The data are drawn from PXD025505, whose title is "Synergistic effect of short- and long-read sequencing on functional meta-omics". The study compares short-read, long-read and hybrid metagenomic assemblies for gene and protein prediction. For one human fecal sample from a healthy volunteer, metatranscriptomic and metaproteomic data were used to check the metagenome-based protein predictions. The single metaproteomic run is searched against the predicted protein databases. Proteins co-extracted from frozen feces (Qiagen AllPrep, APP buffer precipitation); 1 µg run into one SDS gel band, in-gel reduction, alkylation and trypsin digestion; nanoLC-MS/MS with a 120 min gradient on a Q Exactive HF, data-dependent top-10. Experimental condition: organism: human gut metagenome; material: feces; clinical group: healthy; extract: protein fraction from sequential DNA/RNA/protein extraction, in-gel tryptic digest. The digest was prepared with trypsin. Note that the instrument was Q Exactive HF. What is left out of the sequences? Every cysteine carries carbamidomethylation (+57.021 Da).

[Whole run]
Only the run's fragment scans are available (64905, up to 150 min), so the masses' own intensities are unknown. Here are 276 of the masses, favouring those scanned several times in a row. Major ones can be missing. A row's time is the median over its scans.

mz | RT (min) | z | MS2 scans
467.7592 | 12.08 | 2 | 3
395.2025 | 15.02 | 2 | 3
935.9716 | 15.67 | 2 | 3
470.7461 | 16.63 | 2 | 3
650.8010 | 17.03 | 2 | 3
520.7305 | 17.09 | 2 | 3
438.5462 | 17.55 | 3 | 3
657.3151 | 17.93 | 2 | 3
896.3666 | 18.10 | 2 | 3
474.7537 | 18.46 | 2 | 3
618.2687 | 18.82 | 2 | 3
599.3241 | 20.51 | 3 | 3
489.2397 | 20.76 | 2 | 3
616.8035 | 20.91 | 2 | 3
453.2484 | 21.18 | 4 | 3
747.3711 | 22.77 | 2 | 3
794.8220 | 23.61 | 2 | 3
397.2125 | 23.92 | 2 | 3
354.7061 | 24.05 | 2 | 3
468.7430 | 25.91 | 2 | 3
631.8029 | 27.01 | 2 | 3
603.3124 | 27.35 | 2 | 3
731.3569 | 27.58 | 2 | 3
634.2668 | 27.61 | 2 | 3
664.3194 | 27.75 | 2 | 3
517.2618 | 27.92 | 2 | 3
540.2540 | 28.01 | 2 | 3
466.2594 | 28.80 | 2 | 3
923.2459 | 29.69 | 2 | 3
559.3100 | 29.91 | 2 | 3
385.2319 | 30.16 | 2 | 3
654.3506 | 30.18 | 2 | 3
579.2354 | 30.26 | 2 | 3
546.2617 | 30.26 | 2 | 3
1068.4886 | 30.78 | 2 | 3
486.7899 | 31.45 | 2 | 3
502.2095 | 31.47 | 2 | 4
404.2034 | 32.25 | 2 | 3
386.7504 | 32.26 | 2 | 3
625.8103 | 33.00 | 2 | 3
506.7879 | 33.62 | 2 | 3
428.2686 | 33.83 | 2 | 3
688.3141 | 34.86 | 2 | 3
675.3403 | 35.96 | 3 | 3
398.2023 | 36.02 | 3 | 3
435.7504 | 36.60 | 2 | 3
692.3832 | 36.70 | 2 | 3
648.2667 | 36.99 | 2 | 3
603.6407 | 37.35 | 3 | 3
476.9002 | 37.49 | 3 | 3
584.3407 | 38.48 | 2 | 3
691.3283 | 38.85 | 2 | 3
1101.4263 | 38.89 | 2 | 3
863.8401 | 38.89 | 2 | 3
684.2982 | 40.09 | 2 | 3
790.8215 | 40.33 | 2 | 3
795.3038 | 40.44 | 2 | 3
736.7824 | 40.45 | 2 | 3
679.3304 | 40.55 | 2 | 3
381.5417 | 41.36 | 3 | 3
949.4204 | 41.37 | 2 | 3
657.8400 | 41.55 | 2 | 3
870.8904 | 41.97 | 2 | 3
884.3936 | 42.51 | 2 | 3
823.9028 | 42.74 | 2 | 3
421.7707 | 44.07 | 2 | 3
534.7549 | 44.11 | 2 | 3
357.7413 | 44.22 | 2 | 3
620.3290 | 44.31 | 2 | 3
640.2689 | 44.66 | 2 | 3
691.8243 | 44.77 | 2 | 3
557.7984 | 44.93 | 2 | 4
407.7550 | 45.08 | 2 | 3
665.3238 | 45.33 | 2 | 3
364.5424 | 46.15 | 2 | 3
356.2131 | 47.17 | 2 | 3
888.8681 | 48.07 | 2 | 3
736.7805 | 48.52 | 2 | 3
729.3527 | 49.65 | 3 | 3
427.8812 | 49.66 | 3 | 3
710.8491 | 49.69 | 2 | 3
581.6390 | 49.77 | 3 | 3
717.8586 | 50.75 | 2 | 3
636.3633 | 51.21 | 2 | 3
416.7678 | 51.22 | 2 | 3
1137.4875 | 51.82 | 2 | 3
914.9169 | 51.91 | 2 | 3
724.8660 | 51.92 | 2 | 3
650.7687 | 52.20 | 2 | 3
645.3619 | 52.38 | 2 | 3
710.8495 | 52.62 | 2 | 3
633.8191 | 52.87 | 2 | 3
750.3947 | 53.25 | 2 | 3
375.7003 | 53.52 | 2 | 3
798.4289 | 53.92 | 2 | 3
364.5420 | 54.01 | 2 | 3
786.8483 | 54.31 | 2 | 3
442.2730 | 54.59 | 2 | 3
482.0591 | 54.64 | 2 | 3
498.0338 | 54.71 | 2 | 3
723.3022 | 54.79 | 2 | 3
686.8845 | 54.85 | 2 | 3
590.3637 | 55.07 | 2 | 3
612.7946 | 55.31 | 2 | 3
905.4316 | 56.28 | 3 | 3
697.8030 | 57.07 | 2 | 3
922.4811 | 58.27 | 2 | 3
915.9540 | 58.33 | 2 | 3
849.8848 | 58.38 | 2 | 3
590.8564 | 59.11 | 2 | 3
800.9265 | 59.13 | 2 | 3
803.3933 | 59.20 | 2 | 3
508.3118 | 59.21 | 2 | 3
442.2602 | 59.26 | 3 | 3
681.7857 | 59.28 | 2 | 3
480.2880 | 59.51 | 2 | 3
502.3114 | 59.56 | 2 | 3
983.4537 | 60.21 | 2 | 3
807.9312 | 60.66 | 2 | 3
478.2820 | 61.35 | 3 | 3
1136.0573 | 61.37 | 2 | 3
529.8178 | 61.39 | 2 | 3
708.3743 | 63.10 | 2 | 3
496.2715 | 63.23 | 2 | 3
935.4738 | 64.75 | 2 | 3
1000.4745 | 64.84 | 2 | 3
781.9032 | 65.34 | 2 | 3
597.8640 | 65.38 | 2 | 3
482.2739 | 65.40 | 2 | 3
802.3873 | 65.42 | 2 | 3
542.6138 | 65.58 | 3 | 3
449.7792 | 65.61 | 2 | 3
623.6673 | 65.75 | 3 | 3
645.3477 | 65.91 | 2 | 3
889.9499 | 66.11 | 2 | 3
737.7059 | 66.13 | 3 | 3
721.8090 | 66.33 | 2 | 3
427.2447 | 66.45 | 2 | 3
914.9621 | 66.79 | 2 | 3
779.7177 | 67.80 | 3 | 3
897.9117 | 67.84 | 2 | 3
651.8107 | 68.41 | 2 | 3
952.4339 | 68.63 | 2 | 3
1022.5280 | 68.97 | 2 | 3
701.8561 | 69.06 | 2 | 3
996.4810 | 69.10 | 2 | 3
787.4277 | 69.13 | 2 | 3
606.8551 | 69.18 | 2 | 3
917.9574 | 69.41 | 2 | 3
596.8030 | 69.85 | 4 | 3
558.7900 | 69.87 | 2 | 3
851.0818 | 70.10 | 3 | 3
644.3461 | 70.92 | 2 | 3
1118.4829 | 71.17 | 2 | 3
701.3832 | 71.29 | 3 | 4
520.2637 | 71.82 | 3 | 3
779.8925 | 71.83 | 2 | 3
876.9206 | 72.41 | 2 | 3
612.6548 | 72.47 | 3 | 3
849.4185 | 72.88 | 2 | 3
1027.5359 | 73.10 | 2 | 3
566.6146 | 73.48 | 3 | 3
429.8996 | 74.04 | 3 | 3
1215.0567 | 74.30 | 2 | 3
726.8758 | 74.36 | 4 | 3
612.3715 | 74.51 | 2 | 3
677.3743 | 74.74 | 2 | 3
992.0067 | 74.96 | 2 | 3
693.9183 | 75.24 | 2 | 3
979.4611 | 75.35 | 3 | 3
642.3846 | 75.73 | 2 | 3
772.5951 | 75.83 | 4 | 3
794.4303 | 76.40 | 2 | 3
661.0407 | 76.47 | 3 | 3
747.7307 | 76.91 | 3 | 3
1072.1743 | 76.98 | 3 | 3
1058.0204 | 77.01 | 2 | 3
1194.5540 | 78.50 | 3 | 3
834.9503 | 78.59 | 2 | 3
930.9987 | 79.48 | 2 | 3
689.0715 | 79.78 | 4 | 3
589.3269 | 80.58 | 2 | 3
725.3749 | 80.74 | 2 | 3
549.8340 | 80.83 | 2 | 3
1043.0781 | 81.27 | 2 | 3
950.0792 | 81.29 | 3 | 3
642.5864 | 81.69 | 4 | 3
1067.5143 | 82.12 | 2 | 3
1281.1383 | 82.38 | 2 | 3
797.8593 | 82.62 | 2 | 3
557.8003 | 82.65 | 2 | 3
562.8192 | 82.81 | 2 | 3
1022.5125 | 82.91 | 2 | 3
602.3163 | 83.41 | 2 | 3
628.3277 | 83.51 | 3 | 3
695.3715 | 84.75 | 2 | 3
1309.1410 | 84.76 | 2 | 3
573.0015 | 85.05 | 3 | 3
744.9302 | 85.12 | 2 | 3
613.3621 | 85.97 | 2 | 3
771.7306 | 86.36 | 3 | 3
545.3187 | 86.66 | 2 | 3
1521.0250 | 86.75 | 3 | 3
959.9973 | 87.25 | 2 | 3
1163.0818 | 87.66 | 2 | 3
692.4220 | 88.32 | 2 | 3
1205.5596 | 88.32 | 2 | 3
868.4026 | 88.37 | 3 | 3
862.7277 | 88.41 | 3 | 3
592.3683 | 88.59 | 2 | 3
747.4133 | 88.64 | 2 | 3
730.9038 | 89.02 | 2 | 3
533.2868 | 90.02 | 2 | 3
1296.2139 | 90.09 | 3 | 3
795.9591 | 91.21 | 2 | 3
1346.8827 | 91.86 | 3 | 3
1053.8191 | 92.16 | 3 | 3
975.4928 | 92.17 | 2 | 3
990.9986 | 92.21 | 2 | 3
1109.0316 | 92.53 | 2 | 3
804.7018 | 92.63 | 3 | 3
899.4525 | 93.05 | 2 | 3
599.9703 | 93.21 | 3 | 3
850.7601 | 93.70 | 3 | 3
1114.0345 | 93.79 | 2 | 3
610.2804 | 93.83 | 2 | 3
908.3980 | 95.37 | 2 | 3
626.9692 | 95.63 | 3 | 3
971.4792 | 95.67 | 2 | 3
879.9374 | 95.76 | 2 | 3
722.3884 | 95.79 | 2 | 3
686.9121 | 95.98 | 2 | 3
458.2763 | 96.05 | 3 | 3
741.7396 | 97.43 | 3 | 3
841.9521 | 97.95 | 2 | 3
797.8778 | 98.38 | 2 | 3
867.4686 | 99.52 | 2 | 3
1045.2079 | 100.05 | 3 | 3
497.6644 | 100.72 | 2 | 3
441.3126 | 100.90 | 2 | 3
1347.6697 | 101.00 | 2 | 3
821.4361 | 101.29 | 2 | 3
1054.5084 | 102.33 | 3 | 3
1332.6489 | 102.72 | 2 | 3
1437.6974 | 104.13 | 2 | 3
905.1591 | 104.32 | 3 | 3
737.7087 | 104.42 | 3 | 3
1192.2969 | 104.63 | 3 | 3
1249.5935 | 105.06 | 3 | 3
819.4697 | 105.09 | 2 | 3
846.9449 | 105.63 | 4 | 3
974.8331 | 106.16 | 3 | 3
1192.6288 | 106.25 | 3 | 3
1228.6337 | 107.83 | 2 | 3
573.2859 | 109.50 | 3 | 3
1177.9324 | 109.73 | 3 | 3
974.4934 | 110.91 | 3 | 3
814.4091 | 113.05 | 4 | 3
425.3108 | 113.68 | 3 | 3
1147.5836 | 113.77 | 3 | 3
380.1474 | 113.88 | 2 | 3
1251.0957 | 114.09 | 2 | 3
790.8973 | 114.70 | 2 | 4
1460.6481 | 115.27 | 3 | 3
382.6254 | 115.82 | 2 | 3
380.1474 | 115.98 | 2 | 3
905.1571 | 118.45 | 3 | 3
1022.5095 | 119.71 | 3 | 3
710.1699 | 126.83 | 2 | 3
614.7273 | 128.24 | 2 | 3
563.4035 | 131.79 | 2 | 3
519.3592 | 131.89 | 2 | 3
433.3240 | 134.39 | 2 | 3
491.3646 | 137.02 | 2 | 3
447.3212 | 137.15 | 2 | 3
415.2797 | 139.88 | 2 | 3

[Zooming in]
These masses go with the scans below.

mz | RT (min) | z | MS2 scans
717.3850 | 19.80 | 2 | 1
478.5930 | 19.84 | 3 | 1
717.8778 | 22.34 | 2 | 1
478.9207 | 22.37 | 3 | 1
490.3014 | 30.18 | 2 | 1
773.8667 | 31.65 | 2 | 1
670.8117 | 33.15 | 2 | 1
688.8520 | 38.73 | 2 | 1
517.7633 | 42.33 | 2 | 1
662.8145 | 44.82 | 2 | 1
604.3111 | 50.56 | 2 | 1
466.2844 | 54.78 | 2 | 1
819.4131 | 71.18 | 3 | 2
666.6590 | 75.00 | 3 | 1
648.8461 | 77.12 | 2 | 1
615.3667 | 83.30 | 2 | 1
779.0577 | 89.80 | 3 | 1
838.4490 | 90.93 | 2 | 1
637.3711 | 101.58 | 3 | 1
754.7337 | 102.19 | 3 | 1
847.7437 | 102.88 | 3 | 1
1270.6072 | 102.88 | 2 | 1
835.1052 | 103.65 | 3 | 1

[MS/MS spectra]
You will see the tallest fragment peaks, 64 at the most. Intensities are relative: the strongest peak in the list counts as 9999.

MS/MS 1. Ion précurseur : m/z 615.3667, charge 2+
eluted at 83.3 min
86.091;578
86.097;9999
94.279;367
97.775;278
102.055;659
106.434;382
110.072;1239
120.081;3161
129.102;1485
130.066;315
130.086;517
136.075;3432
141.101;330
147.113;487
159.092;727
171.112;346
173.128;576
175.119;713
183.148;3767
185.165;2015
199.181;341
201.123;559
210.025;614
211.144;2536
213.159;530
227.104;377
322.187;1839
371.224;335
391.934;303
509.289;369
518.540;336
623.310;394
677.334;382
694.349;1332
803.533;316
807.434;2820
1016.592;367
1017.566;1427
Labelled peaks:
- L/I immonium, 86.097
- F immonium, 120.081
- y1, 175.119
- PI-CO internal, 183.148
- a2, 185.165
- PI internal, 211.144
- b2, 213.159
- y2, 322.187
- y9^2, 509.289
- y5, 623.310
- y6, 694.349
- y7, 807.434
- y9, 1017.566
Sequence: LVPILASVDFR - almost certain

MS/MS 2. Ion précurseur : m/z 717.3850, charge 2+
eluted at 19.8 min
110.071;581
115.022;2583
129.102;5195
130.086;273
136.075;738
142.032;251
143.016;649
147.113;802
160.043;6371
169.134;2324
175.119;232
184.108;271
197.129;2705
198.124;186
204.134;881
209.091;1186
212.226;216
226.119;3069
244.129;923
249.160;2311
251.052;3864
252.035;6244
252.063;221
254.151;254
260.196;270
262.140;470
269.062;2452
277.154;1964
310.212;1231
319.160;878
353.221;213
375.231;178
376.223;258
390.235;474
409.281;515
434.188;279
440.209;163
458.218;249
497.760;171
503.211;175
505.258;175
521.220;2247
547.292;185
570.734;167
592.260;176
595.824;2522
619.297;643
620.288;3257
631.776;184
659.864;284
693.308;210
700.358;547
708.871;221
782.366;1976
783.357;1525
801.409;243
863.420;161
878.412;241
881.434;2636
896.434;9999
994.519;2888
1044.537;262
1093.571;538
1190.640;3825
Labelled peaks:
- y1-H2O, 129.102
- y1-NH3, 130.086
- Y immonium, 136.075
- y1, 147.113
- b2-H2O, 226.119
- b2, 244.129
- y2, 262.140
- PVI internal, 310.212
- IVY internal, 376.223
- y3, 390.235
- PVIV internal, 409.281
- y8^2, 497.760
- y4, 505.258
- y9^2, 547.292
- y10^2, 595.824
- y5, 619.297
- y11^2, 659.864
- p-NH3^2, 708.871
- y6, 782.366
- y7-H2O, 863.420
- y7, 881.434
- y8, 994.519
- b9, 1044.537
- y10, 1190.640
Sequence: DKPVIVYNDKDK - almost certain

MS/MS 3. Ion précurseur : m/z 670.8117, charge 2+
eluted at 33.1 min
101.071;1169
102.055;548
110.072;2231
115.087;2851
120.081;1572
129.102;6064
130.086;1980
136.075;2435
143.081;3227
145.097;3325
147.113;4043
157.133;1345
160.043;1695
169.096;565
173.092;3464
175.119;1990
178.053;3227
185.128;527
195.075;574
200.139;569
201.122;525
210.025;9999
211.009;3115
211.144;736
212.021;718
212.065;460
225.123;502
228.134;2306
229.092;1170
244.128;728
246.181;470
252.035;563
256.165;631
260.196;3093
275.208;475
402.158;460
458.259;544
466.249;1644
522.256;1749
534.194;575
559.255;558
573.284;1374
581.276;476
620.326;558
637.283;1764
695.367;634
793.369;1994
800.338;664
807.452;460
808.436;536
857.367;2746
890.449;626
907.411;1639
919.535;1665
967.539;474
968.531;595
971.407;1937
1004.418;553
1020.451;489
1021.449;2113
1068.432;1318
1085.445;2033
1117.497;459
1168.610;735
Labelled peaks:
- a2, 115.087
- y1-H2O, 129.102
- y1-NH3, 130.086
- Y immonium, 136.075
- b2, 143.081
- y1, 147.113
- b3, 256.165
- y2, 260.196
- y4-CH4SO, 458.259
- y4, 522.256
- y5-CH4SO, 573.284
- y5, 637.283
- y7-CH4SO, 793.369
- y6, 800.338
- y7, 857.367
- y8-CH4SO, 907.411
- y8, 971.407
- y9-CH4SO, 1021.449
- y9-NH3, 1068.432
- y9, 1085.445
Sequence: AAINNGYDM(ox)DIK - almost certain

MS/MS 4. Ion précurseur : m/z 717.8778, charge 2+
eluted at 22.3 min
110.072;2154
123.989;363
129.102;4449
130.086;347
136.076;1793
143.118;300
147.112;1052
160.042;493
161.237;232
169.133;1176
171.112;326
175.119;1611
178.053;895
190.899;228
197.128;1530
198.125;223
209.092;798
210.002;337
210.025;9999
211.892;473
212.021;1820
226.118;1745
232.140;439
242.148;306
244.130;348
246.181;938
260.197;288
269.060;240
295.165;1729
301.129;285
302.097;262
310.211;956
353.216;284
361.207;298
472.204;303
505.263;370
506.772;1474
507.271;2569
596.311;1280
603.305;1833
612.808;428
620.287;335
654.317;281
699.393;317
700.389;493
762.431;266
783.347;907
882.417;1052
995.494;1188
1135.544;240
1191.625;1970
Against scan 2, this peptide measures about 0.99 Da heavier. Shared peaks include that scan's b2, y1 and y4. Shifted by that mass: scan 2's y5 to 620.287, y6 to 783.347, y7 to 882.417, y8 to 995.494, y10 to 1191.625.
Labelled peaks:
- y1-H2O, 129.102
- y1-NH3, 130.086
- Y immonium, 136.076
- y1, 147.112
- b2-H2O, 226.118
- b2, 244.130
- PVI internal, 310.211
- y4, 505.263
- y10^2, 596.311
- y5, 620.287
- y6, 783.347
- y7, 882.417
- y8, 995.494
- y10, 1191.625
Sequence: DKPVIVYN(deam)DKDK - almost certain

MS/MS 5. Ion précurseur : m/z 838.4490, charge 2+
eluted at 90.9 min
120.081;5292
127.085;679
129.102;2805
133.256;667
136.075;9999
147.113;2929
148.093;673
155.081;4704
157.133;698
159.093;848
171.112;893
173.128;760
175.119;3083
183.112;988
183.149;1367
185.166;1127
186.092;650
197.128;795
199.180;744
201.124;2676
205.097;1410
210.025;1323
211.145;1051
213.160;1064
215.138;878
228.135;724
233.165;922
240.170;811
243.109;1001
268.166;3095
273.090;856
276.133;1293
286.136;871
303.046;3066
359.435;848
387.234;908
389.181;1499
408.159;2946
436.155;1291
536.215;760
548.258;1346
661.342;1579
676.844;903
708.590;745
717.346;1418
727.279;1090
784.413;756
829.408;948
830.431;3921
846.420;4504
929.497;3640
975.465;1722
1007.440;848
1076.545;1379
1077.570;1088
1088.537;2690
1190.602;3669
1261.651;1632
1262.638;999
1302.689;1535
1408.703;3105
Labelled peaks:
- F immonium, 120.081
- a2, 127.085
- b2, 155.081
- y1, 175.119
- a3, 240.170
- b3, 268.166
- y6, 717.346
- b8-NH3, 829.408
- y7, 830.431
- y8, 929.497
- y10, 1190.602
- y11, 1261.651
- y12, 1408.703
Sequence: GPIFANFVLADEINR - highly likely

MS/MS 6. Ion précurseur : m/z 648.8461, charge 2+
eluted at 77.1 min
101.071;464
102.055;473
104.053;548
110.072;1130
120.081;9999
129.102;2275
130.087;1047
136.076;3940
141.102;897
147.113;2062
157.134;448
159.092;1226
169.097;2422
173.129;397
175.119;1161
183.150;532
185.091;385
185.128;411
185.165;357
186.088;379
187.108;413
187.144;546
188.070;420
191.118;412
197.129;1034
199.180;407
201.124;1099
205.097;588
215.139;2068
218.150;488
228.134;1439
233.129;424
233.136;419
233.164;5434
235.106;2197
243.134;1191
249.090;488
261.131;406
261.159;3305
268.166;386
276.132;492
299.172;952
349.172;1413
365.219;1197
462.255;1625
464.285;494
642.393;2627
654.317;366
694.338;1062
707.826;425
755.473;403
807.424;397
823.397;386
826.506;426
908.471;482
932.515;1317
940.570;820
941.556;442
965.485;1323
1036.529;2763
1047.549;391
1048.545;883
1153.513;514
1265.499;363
Labelled peaks:
- F immonium, 120.081
- y1-H2O, 129.102
- y1-NH3, 130.087
- y1, 147.113
- TI-CO internal, 187.144
- TI-H2O internal, 197.129
- y2-NH3, 201.124
- TI internal, 215.139
- y2, 218.150
- a2, 233.164
- b2, 261.159
- FAG internal, 276.132
- y3, 365.219
- y4, 464.285
- y6, 694.338
- y7, 807.424
- y8, 908.471
- y9, 965.485
- y10, 1036.529
Sequence: LFAGTIDDVFAK - almost certain

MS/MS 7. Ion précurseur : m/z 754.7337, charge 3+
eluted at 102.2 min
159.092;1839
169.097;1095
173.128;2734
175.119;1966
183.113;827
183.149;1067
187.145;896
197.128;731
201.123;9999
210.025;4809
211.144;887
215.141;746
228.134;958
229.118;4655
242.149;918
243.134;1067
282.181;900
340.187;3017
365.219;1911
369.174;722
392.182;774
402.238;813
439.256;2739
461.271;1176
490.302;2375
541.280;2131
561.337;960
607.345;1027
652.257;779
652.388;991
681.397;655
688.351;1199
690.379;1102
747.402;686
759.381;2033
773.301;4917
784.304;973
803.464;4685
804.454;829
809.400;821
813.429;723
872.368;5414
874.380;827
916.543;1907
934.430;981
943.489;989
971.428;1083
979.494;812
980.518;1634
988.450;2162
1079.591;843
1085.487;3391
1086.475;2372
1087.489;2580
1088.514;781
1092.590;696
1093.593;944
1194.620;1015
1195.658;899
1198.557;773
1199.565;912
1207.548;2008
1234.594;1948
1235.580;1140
Labelled peaks:
- y1, 175.119
- a2, 201.123
- b2, 229.118
- y3, 402.238
- y6, 803.464
- y7, 916.543
- b16-NH3^2, 979.494
- b10, 1199.565
Sequence: EVNLRPQM(ox)SQFLCLKNIR - about even

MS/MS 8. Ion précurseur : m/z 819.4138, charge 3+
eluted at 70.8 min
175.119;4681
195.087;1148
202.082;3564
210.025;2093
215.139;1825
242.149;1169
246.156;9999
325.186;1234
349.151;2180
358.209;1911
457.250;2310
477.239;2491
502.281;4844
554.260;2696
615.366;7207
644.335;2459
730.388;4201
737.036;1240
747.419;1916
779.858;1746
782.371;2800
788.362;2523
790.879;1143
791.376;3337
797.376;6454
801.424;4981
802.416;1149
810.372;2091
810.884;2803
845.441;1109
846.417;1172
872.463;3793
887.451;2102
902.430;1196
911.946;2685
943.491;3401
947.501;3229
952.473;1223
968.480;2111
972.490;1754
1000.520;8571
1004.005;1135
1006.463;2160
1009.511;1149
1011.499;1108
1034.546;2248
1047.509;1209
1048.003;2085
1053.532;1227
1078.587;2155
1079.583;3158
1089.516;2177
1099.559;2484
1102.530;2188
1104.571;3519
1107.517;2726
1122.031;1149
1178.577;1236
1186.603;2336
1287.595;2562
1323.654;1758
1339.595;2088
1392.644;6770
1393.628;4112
Labelled peaks:
- y1, 175.119
- y4, 502.281
- b10^2, 554.260
- y5, 615.366
- y6, 730.388
- y7, 801.424
- y8, 872.463
- y9, 943.491
- y10, 1000.520
- b9, 1006.463
- b10-H2O, 1089.516
- b10, 1107.517
- y12, 1186.603
- b12-H2O, 1339.595
Sequence: FRPVGGDYNTYSVGAAADIPVMR - highly likely

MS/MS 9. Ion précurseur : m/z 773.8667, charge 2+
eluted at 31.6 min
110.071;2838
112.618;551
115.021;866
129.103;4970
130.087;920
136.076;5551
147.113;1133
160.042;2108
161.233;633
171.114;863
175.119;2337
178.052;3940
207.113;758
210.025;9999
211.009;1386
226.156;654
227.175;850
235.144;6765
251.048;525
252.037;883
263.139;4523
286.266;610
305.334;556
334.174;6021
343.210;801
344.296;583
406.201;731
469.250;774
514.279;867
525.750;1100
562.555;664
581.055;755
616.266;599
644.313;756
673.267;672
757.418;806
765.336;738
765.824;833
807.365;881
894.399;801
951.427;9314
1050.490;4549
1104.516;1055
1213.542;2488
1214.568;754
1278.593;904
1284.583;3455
Labelled peaks:
- H immonium, 110.071
- Y immonium, 136.076
- VA internal, 171.114
- y1, 175.119
- a2, 235.144
- b2, 263.139
- b3, 334.174
- y4, 406.201
- y10^2, 525.750
- y6, 644.313
- p-NH3^2, 765.336
- y7, 807.365
- y8, 894.399
- y9, 951.427
- y10, 1050.490
- y11, 1213.542
- y12, 1284.583
Sequence: YVAYVGSYTHGSSR - almost certain

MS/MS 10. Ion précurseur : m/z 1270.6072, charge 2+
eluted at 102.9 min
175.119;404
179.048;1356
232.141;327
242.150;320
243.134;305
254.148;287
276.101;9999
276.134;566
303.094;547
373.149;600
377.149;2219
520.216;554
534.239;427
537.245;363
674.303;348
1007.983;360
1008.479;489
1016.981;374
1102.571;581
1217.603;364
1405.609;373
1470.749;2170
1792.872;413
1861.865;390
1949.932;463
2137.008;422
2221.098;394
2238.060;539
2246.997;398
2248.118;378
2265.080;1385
Labelled peaks:
- y1, 179.048
- y2, 276.101
- b2, 276.134
- b3-NH3, 373.149
- y3, 377.149
- b4-NH3, 520.216
- b4, 537.245
- b16, 1949.932
Sequence: QFNFCSPETVREEVLLTLTPC - highly likely

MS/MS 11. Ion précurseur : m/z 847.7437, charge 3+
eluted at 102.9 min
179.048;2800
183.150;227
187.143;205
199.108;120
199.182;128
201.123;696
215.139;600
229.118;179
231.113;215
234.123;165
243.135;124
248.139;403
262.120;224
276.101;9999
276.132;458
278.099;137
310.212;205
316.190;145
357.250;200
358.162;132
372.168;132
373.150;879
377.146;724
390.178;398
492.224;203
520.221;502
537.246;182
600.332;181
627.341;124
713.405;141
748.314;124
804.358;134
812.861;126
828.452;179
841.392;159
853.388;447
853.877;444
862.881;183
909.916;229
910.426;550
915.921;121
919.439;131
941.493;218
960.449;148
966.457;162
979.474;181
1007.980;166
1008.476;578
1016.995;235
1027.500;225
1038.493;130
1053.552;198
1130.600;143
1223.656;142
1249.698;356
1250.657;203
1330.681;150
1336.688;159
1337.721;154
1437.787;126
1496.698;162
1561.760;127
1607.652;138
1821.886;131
Labelled peaks:
- y1, 179.048
- LT-CO internal, 187.143
- TP internal, 199.108
- TV internal, 201.123
- LT internal, 215.139
- EV internal, 229.118
- FN-CO internal, 234.123
- a2, 248.139
- FN internal, 262.120
- y2, 276.101
- b2, 276.132
- EEV internal, 358.162
- b3-H2O, 372.168
- b3-NH3, 373.150
- y3, 377.146
- b3, 390.178
- b4-NH3, 520.221
- b4, 537.246
- b13-NH3^2, 804.358
- b13^2, 812.861
- p-H2O^3, 841.392
- b14-H2O^2, 853.388
- b14-NH3^2, 853.877
- b15-H2O^2, 909.916
- b15-NH3^2, 910.426
- b16-H2O^2, 966.457
- b17-H2O^2, 1016.995
- y11, 1330.681
- b13-NH3, 1607.652
Sequence: QFNFCSPETVREEVLLTLTPC via the M+1 peak - highly likely

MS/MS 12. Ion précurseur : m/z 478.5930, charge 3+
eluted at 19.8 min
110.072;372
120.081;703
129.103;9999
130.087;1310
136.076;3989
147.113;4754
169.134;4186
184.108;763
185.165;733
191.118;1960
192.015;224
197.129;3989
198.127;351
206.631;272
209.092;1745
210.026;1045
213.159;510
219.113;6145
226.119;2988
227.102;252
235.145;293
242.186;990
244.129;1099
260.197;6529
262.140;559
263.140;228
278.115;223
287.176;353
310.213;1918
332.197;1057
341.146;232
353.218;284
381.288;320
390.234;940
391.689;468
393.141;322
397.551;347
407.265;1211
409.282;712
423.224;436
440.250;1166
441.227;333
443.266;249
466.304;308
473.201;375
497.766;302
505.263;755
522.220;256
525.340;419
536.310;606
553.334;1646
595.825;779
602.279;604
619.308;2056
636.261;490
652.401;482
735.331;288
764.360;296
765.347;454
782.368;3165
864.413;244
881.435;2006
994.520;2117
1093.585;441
The same neutral mass as scan 2, at another charge and at about the same time. The peaks in common include that scan's y3, y4, y5, y6, y7, y8, y8^2 and y10^2.
Labelled peaks:
- y1-H2O, 129.103
- y1-NH3, 130.087
- Y immonium, 136.076
- y1, 147.113
- PV-CO internal, 169.134
- VI-CO internal, 185.165
- PV internal, 197.129
- VI internal, 213.159
- b2-H2O, 226.119
- b2-NH3, 227.102
- VY-CO internal, 235.145
- b2, 244.129
- y2, 262.140
- VY internal, 263.140
- YN internal, 278.115
- PVI internal, 310.213
- y3, 390.234
- y6^2, 391.689
- YND internal, 393.141
- y10^3, 397.551
- PVIV internal, 409.282
- b4-NH3, 423.224
- b4, 440.250
- y7^2, 441.227
- NDKD internal, 473.201
- y8^2, 497.766
- y4, 505.263
- a5, 525.340
- b5-NH3, 536.310
- b5, 553.334
- y10^2, 595.825
- y5-NH3, 602.279
- y5, 619.308
- b6, 652.401
- y6-H2O, 764.360
- y6-NH3, 765.347
- y6, 782.368
- y7-NH3, 864.413
- y7, 881.435
- y8, 994.520
- y9, 1093.585
Sequence: DKPVIVYNDKDK - almost certain

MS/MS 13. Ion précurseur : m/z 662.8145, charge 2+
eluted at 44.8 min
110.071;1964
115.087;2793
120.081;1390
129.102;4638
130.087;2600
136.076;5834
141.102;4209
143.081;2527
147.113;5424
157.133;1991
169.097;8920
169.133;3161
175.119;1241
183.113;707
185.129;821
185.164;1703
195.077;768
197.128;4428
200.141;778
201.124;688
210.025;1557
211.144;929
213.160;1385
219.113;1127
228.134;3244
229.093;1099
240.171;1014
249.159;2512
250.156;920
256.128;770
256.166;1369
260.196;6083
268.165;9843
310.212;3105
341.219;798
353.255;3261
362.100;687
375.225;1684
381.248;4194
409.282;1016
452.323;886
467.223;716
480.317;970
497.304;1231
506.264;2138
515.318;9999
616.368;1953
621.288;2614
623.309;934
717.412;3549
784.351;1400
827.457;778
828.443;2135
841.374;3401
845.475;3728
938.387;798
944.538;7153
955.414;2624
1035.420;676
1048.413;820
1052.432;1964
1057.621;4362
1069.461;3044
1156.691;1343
Relative to scan 3, this peptide measures about 15.99 Da lighter. Recurring here: scan 3's b2, b3, y1 and y2. Shifted by that mass: that scan's y4 to 506.264, y5 to 621.288, y6 to 784.351, y7 to 841.374, y8 to 955.414.
Labelled peaks:
- a2, 115.087
- y1-H2O, 129.102
- y1-NH3, 130.087
- Y immonium, 136.076
- b2, 143.081
- y1, 147.113
- b3, 256.166
- y2, 260.196
- DMD internal, 362.100
- y3, 375.225
- b5-NH3, 467.223
- y4, 506.264
- y5, 621.288
- y6, 784.351
- y7, 841.374
- y8-NH3, 938.387
- y8, 955.414
- b10-NH3, 1048.413
- y9-NH3, 1052.432
- y9, 1069.461
Sequence: AAINNGYDMDIK - almost certain
Probably co-isolated: APVIVQTTPGTLK (2+, m/z 662.89): b2 169.097, b3 268.165, b4 381.248, b5 480.317, y5 515.318, y6 616.368, y7 717.412, y8 845.475, y9 944.538, y10 1057.621, y11 1156.691

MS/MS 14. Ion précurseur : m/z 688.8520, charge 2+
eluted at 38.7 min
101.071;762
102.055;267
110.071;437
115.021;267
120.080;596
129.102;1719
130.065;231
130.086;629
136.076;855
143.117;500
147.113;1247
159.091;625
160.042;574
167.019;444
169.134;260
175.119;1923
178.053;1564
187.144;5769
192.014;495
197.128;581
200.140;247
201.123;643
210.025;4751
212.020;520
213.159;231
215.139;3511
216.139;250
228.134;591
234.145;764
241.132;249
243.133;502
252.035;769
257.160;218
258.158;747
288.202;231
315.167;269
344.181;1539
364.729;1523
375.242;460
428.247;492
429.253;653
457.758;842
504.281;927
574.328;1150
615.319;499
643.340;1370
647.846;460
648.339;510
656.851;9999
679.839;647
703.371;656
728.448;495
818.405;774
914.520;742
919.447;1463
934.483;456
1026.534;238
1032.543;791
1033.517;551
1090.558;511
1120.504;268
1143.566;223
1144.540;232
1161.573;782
Labelled peaks:
- Q immonium, 101.071
- E immonium, 102.055
- y1-H2O, 129.102
- y1-NH3, 130.086
- y1, 147.113
- a2, 187.144
- b2-H2O, 197.128
- b2, 215.139
- y2, 234.145
- b3, 344.181
- y5, 504.281
- p-NH3^2, 679.839
- y7, 703.371
- y8, 818.405
- y9, 919.447
- y11-H2O, 1143.566
- y11-NH3, 1144.540
- y11, 1161.573
Sequence: TLELTDAQGNVSK via the M+1 peak - highly likely

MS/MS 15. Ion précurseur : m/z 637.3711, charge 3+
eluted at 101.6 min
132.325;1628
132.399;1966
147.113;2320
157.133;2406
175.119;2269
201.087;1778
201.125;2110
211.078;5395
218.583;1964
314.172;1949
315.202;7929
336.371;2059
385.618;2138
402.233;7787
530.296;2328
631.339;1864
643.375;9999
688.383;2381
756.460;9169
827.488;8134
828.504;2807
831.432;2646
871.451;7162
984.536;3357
Labelled peaks:
- y1, 147.113
- y2-NH3, 201.125
- y3, 315.202
- y4, 402.233
- y5, 530.296
- y6, 643.375
- y7, 756.460
- y8, 827.488
Sequence: SKNEVIADIIALLQSPAK - highly likely

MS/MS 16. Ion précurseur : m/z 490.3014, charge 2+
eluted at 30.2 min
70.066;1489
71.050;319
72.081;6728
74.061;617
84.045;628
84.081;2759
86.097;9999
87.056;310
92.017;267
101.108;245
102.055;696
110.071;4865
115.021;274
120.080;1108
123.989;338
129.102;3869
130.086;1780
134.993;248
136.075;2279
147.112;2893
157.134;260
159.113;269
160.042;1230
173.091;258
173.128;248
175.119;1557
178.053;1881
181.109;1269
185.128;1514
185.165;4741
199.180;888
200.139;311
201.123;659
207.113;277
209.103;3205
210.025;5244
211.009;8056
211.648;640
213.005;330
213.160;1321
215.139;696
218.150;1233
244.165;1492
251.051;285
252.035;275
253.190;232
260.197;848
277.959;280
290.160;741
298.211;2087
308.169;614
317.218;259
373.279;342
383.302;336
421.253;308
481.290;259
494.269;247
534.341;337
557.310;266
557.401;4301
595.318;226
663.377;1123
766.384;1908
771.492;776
Labelled peaks:
- V immonium, 72.081
- E-H2O immonium, 84.045
- K-NH3 immonium, 84.081
- L/I immonium, 86.097
- K immonium, 101.108
- E immonium, 102.055
- H immonium, 110.071
- y1-H2O, 129.102
- y1-NH3, 130.086
- y1, 147.112
- a2, 181.109
- y2-H2O, 200.139
- y2-NH3, 201.123
- b2, 209.103
- y2, 218.150
- b3-H2O, 290.160
- b3, 308.169
- y3, 317.218
- b4, 421.253
- p-H2O^2, 481.290
- b5, 534.341
- b6, 663.377
- y7, 771.492
Sequence: HAVLLEVAK - almost certain

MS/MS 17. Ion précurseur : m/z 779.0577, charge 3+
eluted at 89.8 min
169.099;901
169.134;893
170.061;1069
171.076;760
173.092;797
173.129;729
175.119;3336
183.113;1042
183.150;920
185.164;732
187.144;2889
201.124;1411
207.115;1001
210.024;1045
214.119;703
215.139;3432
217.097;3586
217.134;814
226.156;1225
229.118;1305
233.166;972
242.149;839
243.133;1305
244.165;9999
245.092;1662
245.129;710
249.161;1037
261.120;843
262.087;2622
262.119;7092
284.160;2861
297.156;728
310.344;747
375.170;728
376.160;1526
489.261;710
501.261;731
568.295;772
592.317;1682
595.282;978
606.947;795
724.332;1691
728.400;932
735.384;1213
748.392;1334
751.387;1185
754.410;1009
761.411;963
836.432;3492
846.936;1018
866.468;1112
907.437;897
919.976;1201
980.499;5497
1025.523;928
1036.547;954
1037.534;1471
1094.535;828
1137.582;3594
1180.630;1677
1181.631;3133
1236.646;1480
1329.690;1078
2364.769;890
Labelled peaks:
- y2-H2O, 226.156
- y2, 244.165
- b2-NH3, 245.092
- b2, 262.119
- b3, 376.160
- y5, 592.317
- y13^2, 751.387
- y7, 836.432
- y17^2, 980.499
- y9, 1036.547
- y18^2, 1037.534
- y19^2, 1094.535
- y10, 1137.582
- y11, 1236.646
Sequence: FNNPFVDHQVTSIMLNSFPK - almost certain

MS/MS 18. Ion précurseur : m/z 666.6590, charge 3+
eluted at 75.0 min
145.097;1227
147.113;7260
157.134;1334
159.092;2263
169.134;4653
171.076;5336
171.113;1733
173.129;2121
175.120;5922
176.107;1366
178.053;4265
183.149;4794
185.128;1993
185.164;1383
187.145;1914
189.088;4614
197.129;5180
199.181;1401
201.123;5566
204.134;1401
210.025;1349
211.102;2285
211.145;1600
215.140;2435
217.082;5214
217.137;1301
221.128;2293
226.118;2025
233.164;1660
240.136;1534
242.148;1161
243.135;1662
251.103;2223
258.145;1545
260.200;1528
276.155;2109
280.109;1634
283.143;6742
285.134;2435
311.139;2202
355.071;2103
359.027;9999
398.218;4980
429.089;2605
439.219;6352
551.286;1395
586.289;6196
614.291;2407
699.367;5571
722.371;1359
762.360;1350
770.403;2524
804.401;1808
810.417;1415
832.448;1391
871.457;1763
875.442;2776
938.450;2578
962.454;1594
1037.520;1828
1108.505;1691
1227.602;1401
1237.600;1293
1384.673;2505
Labelled peaks:
- y1, 147.113
- a2, 189.088
- b2, 217.082
- y2-H2O, 258.145
- y2, 276.155
- y4-NH3^2, 285.134
- LFH internal, 398.218
- y3, 439.219
- y4, 586.289
- b5, 614.291
- y5, 699.367
- y6, 770.403
- b7, 810.417
- y7, 871.457
- b11-H2O, 1108.505
Sequence: TDLFHPVGDGSTALFYEK via the M+1 peak - almost certain

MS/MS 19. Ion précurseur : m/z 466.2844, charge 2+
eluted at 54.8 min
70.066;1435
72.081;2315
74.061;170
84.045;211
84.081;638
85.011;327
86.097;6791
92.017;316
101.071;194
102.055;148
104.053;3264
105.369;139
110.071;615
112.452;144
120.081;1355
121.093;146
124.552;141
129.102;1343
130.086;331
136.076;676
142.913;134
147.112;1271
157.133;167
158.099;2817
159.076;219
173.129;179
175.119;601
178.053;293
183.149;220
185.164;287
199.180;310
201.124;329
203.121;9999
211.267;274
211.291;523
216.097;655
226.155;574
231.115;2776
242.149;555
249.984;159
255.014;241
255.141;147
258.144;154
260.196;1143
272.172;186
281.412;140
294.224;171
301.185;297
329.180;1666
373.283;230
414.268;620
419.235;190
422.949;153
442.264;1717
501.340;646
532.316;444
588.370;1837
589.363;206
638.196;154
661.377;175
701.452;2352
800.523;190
Labelled peaks:
- V immonium, 72.081
- K-NH3 immonium, 84.081
- L/I immonium, 86.097
- M immonium, 104.053
- y1-H2O, 129.102
- y1-NH3, 130.086
- y1, 147.112
- IS-CO internal, 173.129
- IS internal, 201.124
- a2, 203.121
- SGA internal, 216.097
- b2, 231.115
- GAL internal, 242.149
- ISG internal, 258.144
- y2, 260.196
- ISGA internal, 329.180
- y3, 373.283
- y5, 501.340
- y6, 588.370
- y7, 701.452
- y8, 800.523
Sequence: MVISGALLK - almost certain

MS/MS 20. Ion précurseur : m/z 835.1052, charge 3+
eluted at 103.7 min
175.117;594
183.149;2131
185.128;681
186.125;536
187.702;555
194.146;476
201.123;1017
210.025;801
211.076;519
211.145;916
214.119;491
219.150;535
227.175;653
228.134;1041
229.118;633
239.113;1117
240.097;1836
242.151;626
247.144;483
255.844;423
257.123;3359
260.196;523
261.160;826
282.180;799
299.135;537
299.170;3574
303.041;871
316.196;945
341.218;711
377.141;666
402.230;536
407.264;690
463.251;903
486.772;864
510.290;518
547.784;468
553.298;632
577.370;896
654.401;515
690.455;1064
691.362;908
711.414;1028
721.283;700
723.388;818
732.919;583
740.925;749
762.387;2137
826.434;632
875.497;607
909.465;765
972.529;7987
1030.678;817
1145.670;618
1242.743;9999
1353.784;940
Labelled peaks:
- y2, 261.160
- PLA internal, 282.180
- AVQ internal, 299.170
- VQL internal, 341.218
- y4, 463.251
- y9^2, 486.772
- PLALD internal, 510.290
- y6, 691.362
- b6, 711.414
- y7, 762.387
- y8, 875.497
- b8-NH3, 909.465
- y9, 972.529
Sequence: WAVQLLQSEFDNVPLALDTTNK via the M+1 peak - highly likely

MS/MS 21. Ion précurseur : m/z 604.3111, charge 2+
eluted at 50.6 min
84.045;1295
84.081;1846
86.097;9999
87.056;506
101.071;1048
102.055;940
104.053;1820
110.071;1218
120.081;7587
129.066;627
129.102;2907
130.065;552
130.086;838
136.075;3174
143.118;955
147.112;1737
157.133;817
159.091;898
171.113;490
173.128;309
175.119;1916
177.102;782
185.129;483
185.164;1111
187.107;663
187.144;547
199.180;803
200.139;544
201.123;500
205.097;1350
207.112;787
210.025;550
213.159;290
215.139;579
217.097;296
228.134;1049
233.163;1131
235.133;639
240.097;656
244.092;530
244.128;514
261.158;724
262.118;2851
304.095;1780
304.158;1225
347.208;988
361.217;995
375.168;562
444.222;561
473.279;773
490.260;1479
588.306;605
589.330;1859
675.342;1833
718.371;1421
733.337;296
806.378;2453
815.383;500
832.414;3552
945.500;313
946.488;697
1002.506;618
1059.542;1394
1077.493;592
Labelled peaks:
- E-H2O immonium, 84.045
- L/I immonium, 86.097
- N immonium, 87.056
- E immonium, 102.055
- F immonium, 120.081
- GL-CO internal, 143.118
- GL internal, 171.113
- y1, 175.119
- a2, 177.102
- SV internal, 187.107
- LN-CO internal, 200.139
- b2, 205.097
- LN internal, 228.134
- NE internal, 244.092
- b3, 262.118
- y3, 361.217
- y4, 490.260
- y5, 589.330
- y6, 718.371
- y7-NH3, 815.383
- y7, 832.414
- y8, 945.500
- y9, 1002.506
- y10, 1059.542
Sequence: FGGLNEVESVR via the M+1 peak - almost certain

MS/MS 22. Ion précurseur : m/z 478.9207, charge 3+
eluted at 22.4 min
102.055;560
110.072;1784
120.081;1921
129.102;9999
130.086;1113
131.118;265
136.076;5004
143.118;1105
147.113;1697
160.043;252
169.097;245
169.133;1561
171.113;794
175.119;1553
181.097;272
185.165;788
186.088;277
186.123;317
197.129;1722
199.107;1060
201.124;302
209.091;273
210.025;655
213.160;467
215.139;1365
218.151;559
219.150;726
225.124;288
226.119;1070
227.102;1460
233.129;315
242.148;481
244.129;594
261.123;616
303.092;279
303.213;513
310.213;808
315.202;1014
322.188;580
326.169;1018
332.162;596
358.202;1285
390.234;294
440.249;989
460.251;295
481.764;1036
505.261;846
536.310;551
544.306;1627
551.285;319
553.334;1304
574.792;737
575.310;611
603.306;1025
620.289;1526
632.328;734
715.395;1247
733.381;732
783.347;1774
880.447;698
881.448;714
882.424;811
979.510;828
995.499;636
The same neutral mass as scan 4, in a different charge state and at about the same time. Recurring here: scan 4's b2, y1, y4, y5, y6, y7 and y8.
Labelled peaks:
- y1-H2O, 129.102
- y1-NH3, 130.086
- Y immonium, 136.076
- y1, 147.113
- b2-H2O, 226.119
- b2-NH3, 227.102
- b2, 244.129
- PVI internal, 310.213
- y3, 390.234
- b4, 440.249
- y4, 505.261
- b5-NH3, 536.310
- b5, 553.334
- y5, 620.289
- y6, 783.347
- y7, 882.424
- y8, 995.499
Sequence: DKPVIVYN(deam)DKDK - almost certain

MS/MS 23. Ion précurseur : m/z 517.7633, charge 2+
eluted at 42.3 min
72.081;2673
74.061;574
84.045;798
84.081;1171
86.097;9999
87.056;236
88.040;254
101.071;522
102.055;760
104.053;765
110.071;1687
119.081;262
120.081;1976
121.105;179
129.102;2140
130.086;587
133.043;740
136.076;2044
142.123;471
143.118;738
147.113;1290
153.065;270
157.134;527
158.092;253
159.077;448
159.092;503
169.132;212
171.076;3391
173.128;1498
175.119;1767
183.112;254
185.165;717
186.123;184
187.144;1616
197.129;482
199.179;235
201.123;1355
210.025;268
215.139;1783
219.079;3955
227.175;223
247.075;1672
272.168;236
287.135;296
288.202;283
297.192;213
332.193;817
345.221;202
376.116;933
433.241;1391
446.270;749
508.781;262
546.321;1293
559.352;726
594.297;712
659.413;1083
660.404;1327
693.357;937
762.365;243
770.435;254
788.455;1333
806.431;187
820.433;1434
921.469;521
Labelled peaks:
- T immonium, 74.061
- E-H2O immonium, 84.045
- K-NH3 immonium, 84.081
- L/I immonium, 86.097
- a1, 88.040
- Q immonium, 101.071
- E immonium, 102.055
- M immonium, 104.053
- y1-H2O, 129.102
- y1-NH3, 130.086
- y1, 147.113
- a2, 219.079
- b2, 247.075
- TGQ internal, 287.135
- y3, 332.193
- b3, 376.116
- y4, 433.241
- y5, 546.321
- y6, 659.413
- y7-H2O, 770.435
- y7, 788.455
Sequence: DMELITGQK - almost certain

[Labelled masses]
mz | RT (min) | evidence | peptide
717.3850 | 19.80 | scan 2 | DKPVIVYNDKDK
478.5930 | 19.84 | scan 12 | DKPVIVYNDKDK
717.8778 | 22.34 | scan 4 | DKPVIVYN(deam)DKDK
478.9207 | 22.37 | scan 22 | DKPVIVYN(deam)DKDK
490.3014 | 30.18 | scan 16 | HAVLLEVAK
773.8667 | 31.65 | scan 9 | YVAYVGSYTHGSSR
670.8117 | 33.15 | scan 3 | AAINNGYDM(ox)DIK
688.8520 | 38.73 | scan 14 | TLELTDAQGNVSK via the M+1 peak
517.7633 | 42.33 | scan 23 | DMELITGQK
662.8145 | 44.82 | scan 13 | AAINNGYDMDIK
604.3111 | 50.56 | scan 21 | FGGLNEVESVR via the M+1 peak
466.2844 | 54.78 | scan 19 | MVISGALLK
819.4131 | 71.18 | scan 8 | FRPVGGDYNTYSVGAAADIPVMR
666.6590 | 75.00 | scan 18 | TDLFHPVGDGSTALFYEK via the M+1 peak
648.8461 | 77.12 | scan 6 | LFAGTIDDVFAK
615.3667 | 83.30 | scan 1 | LVPILASVDFR
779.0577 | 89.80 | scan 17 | FNNPFVDHQVTSIMLNSFPK
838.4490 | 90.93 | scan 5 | GPIFANFVLADEINR
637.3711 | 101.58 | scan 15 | SKNEVIADIIALLQSPAK
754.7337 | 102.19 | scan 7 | EVNLRPQM(ox)SQFLCLKNIR (uncertain)
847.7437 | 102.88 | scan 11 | QFNFCSPETVREEVLLTLTPC via the M+1 peak
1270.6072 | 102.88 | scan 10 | QFNFCSPETVREEVLLTLTPC
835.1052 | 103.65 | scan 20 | WAVQLLQSEFDNVPLALDTTNK via the M+1 peak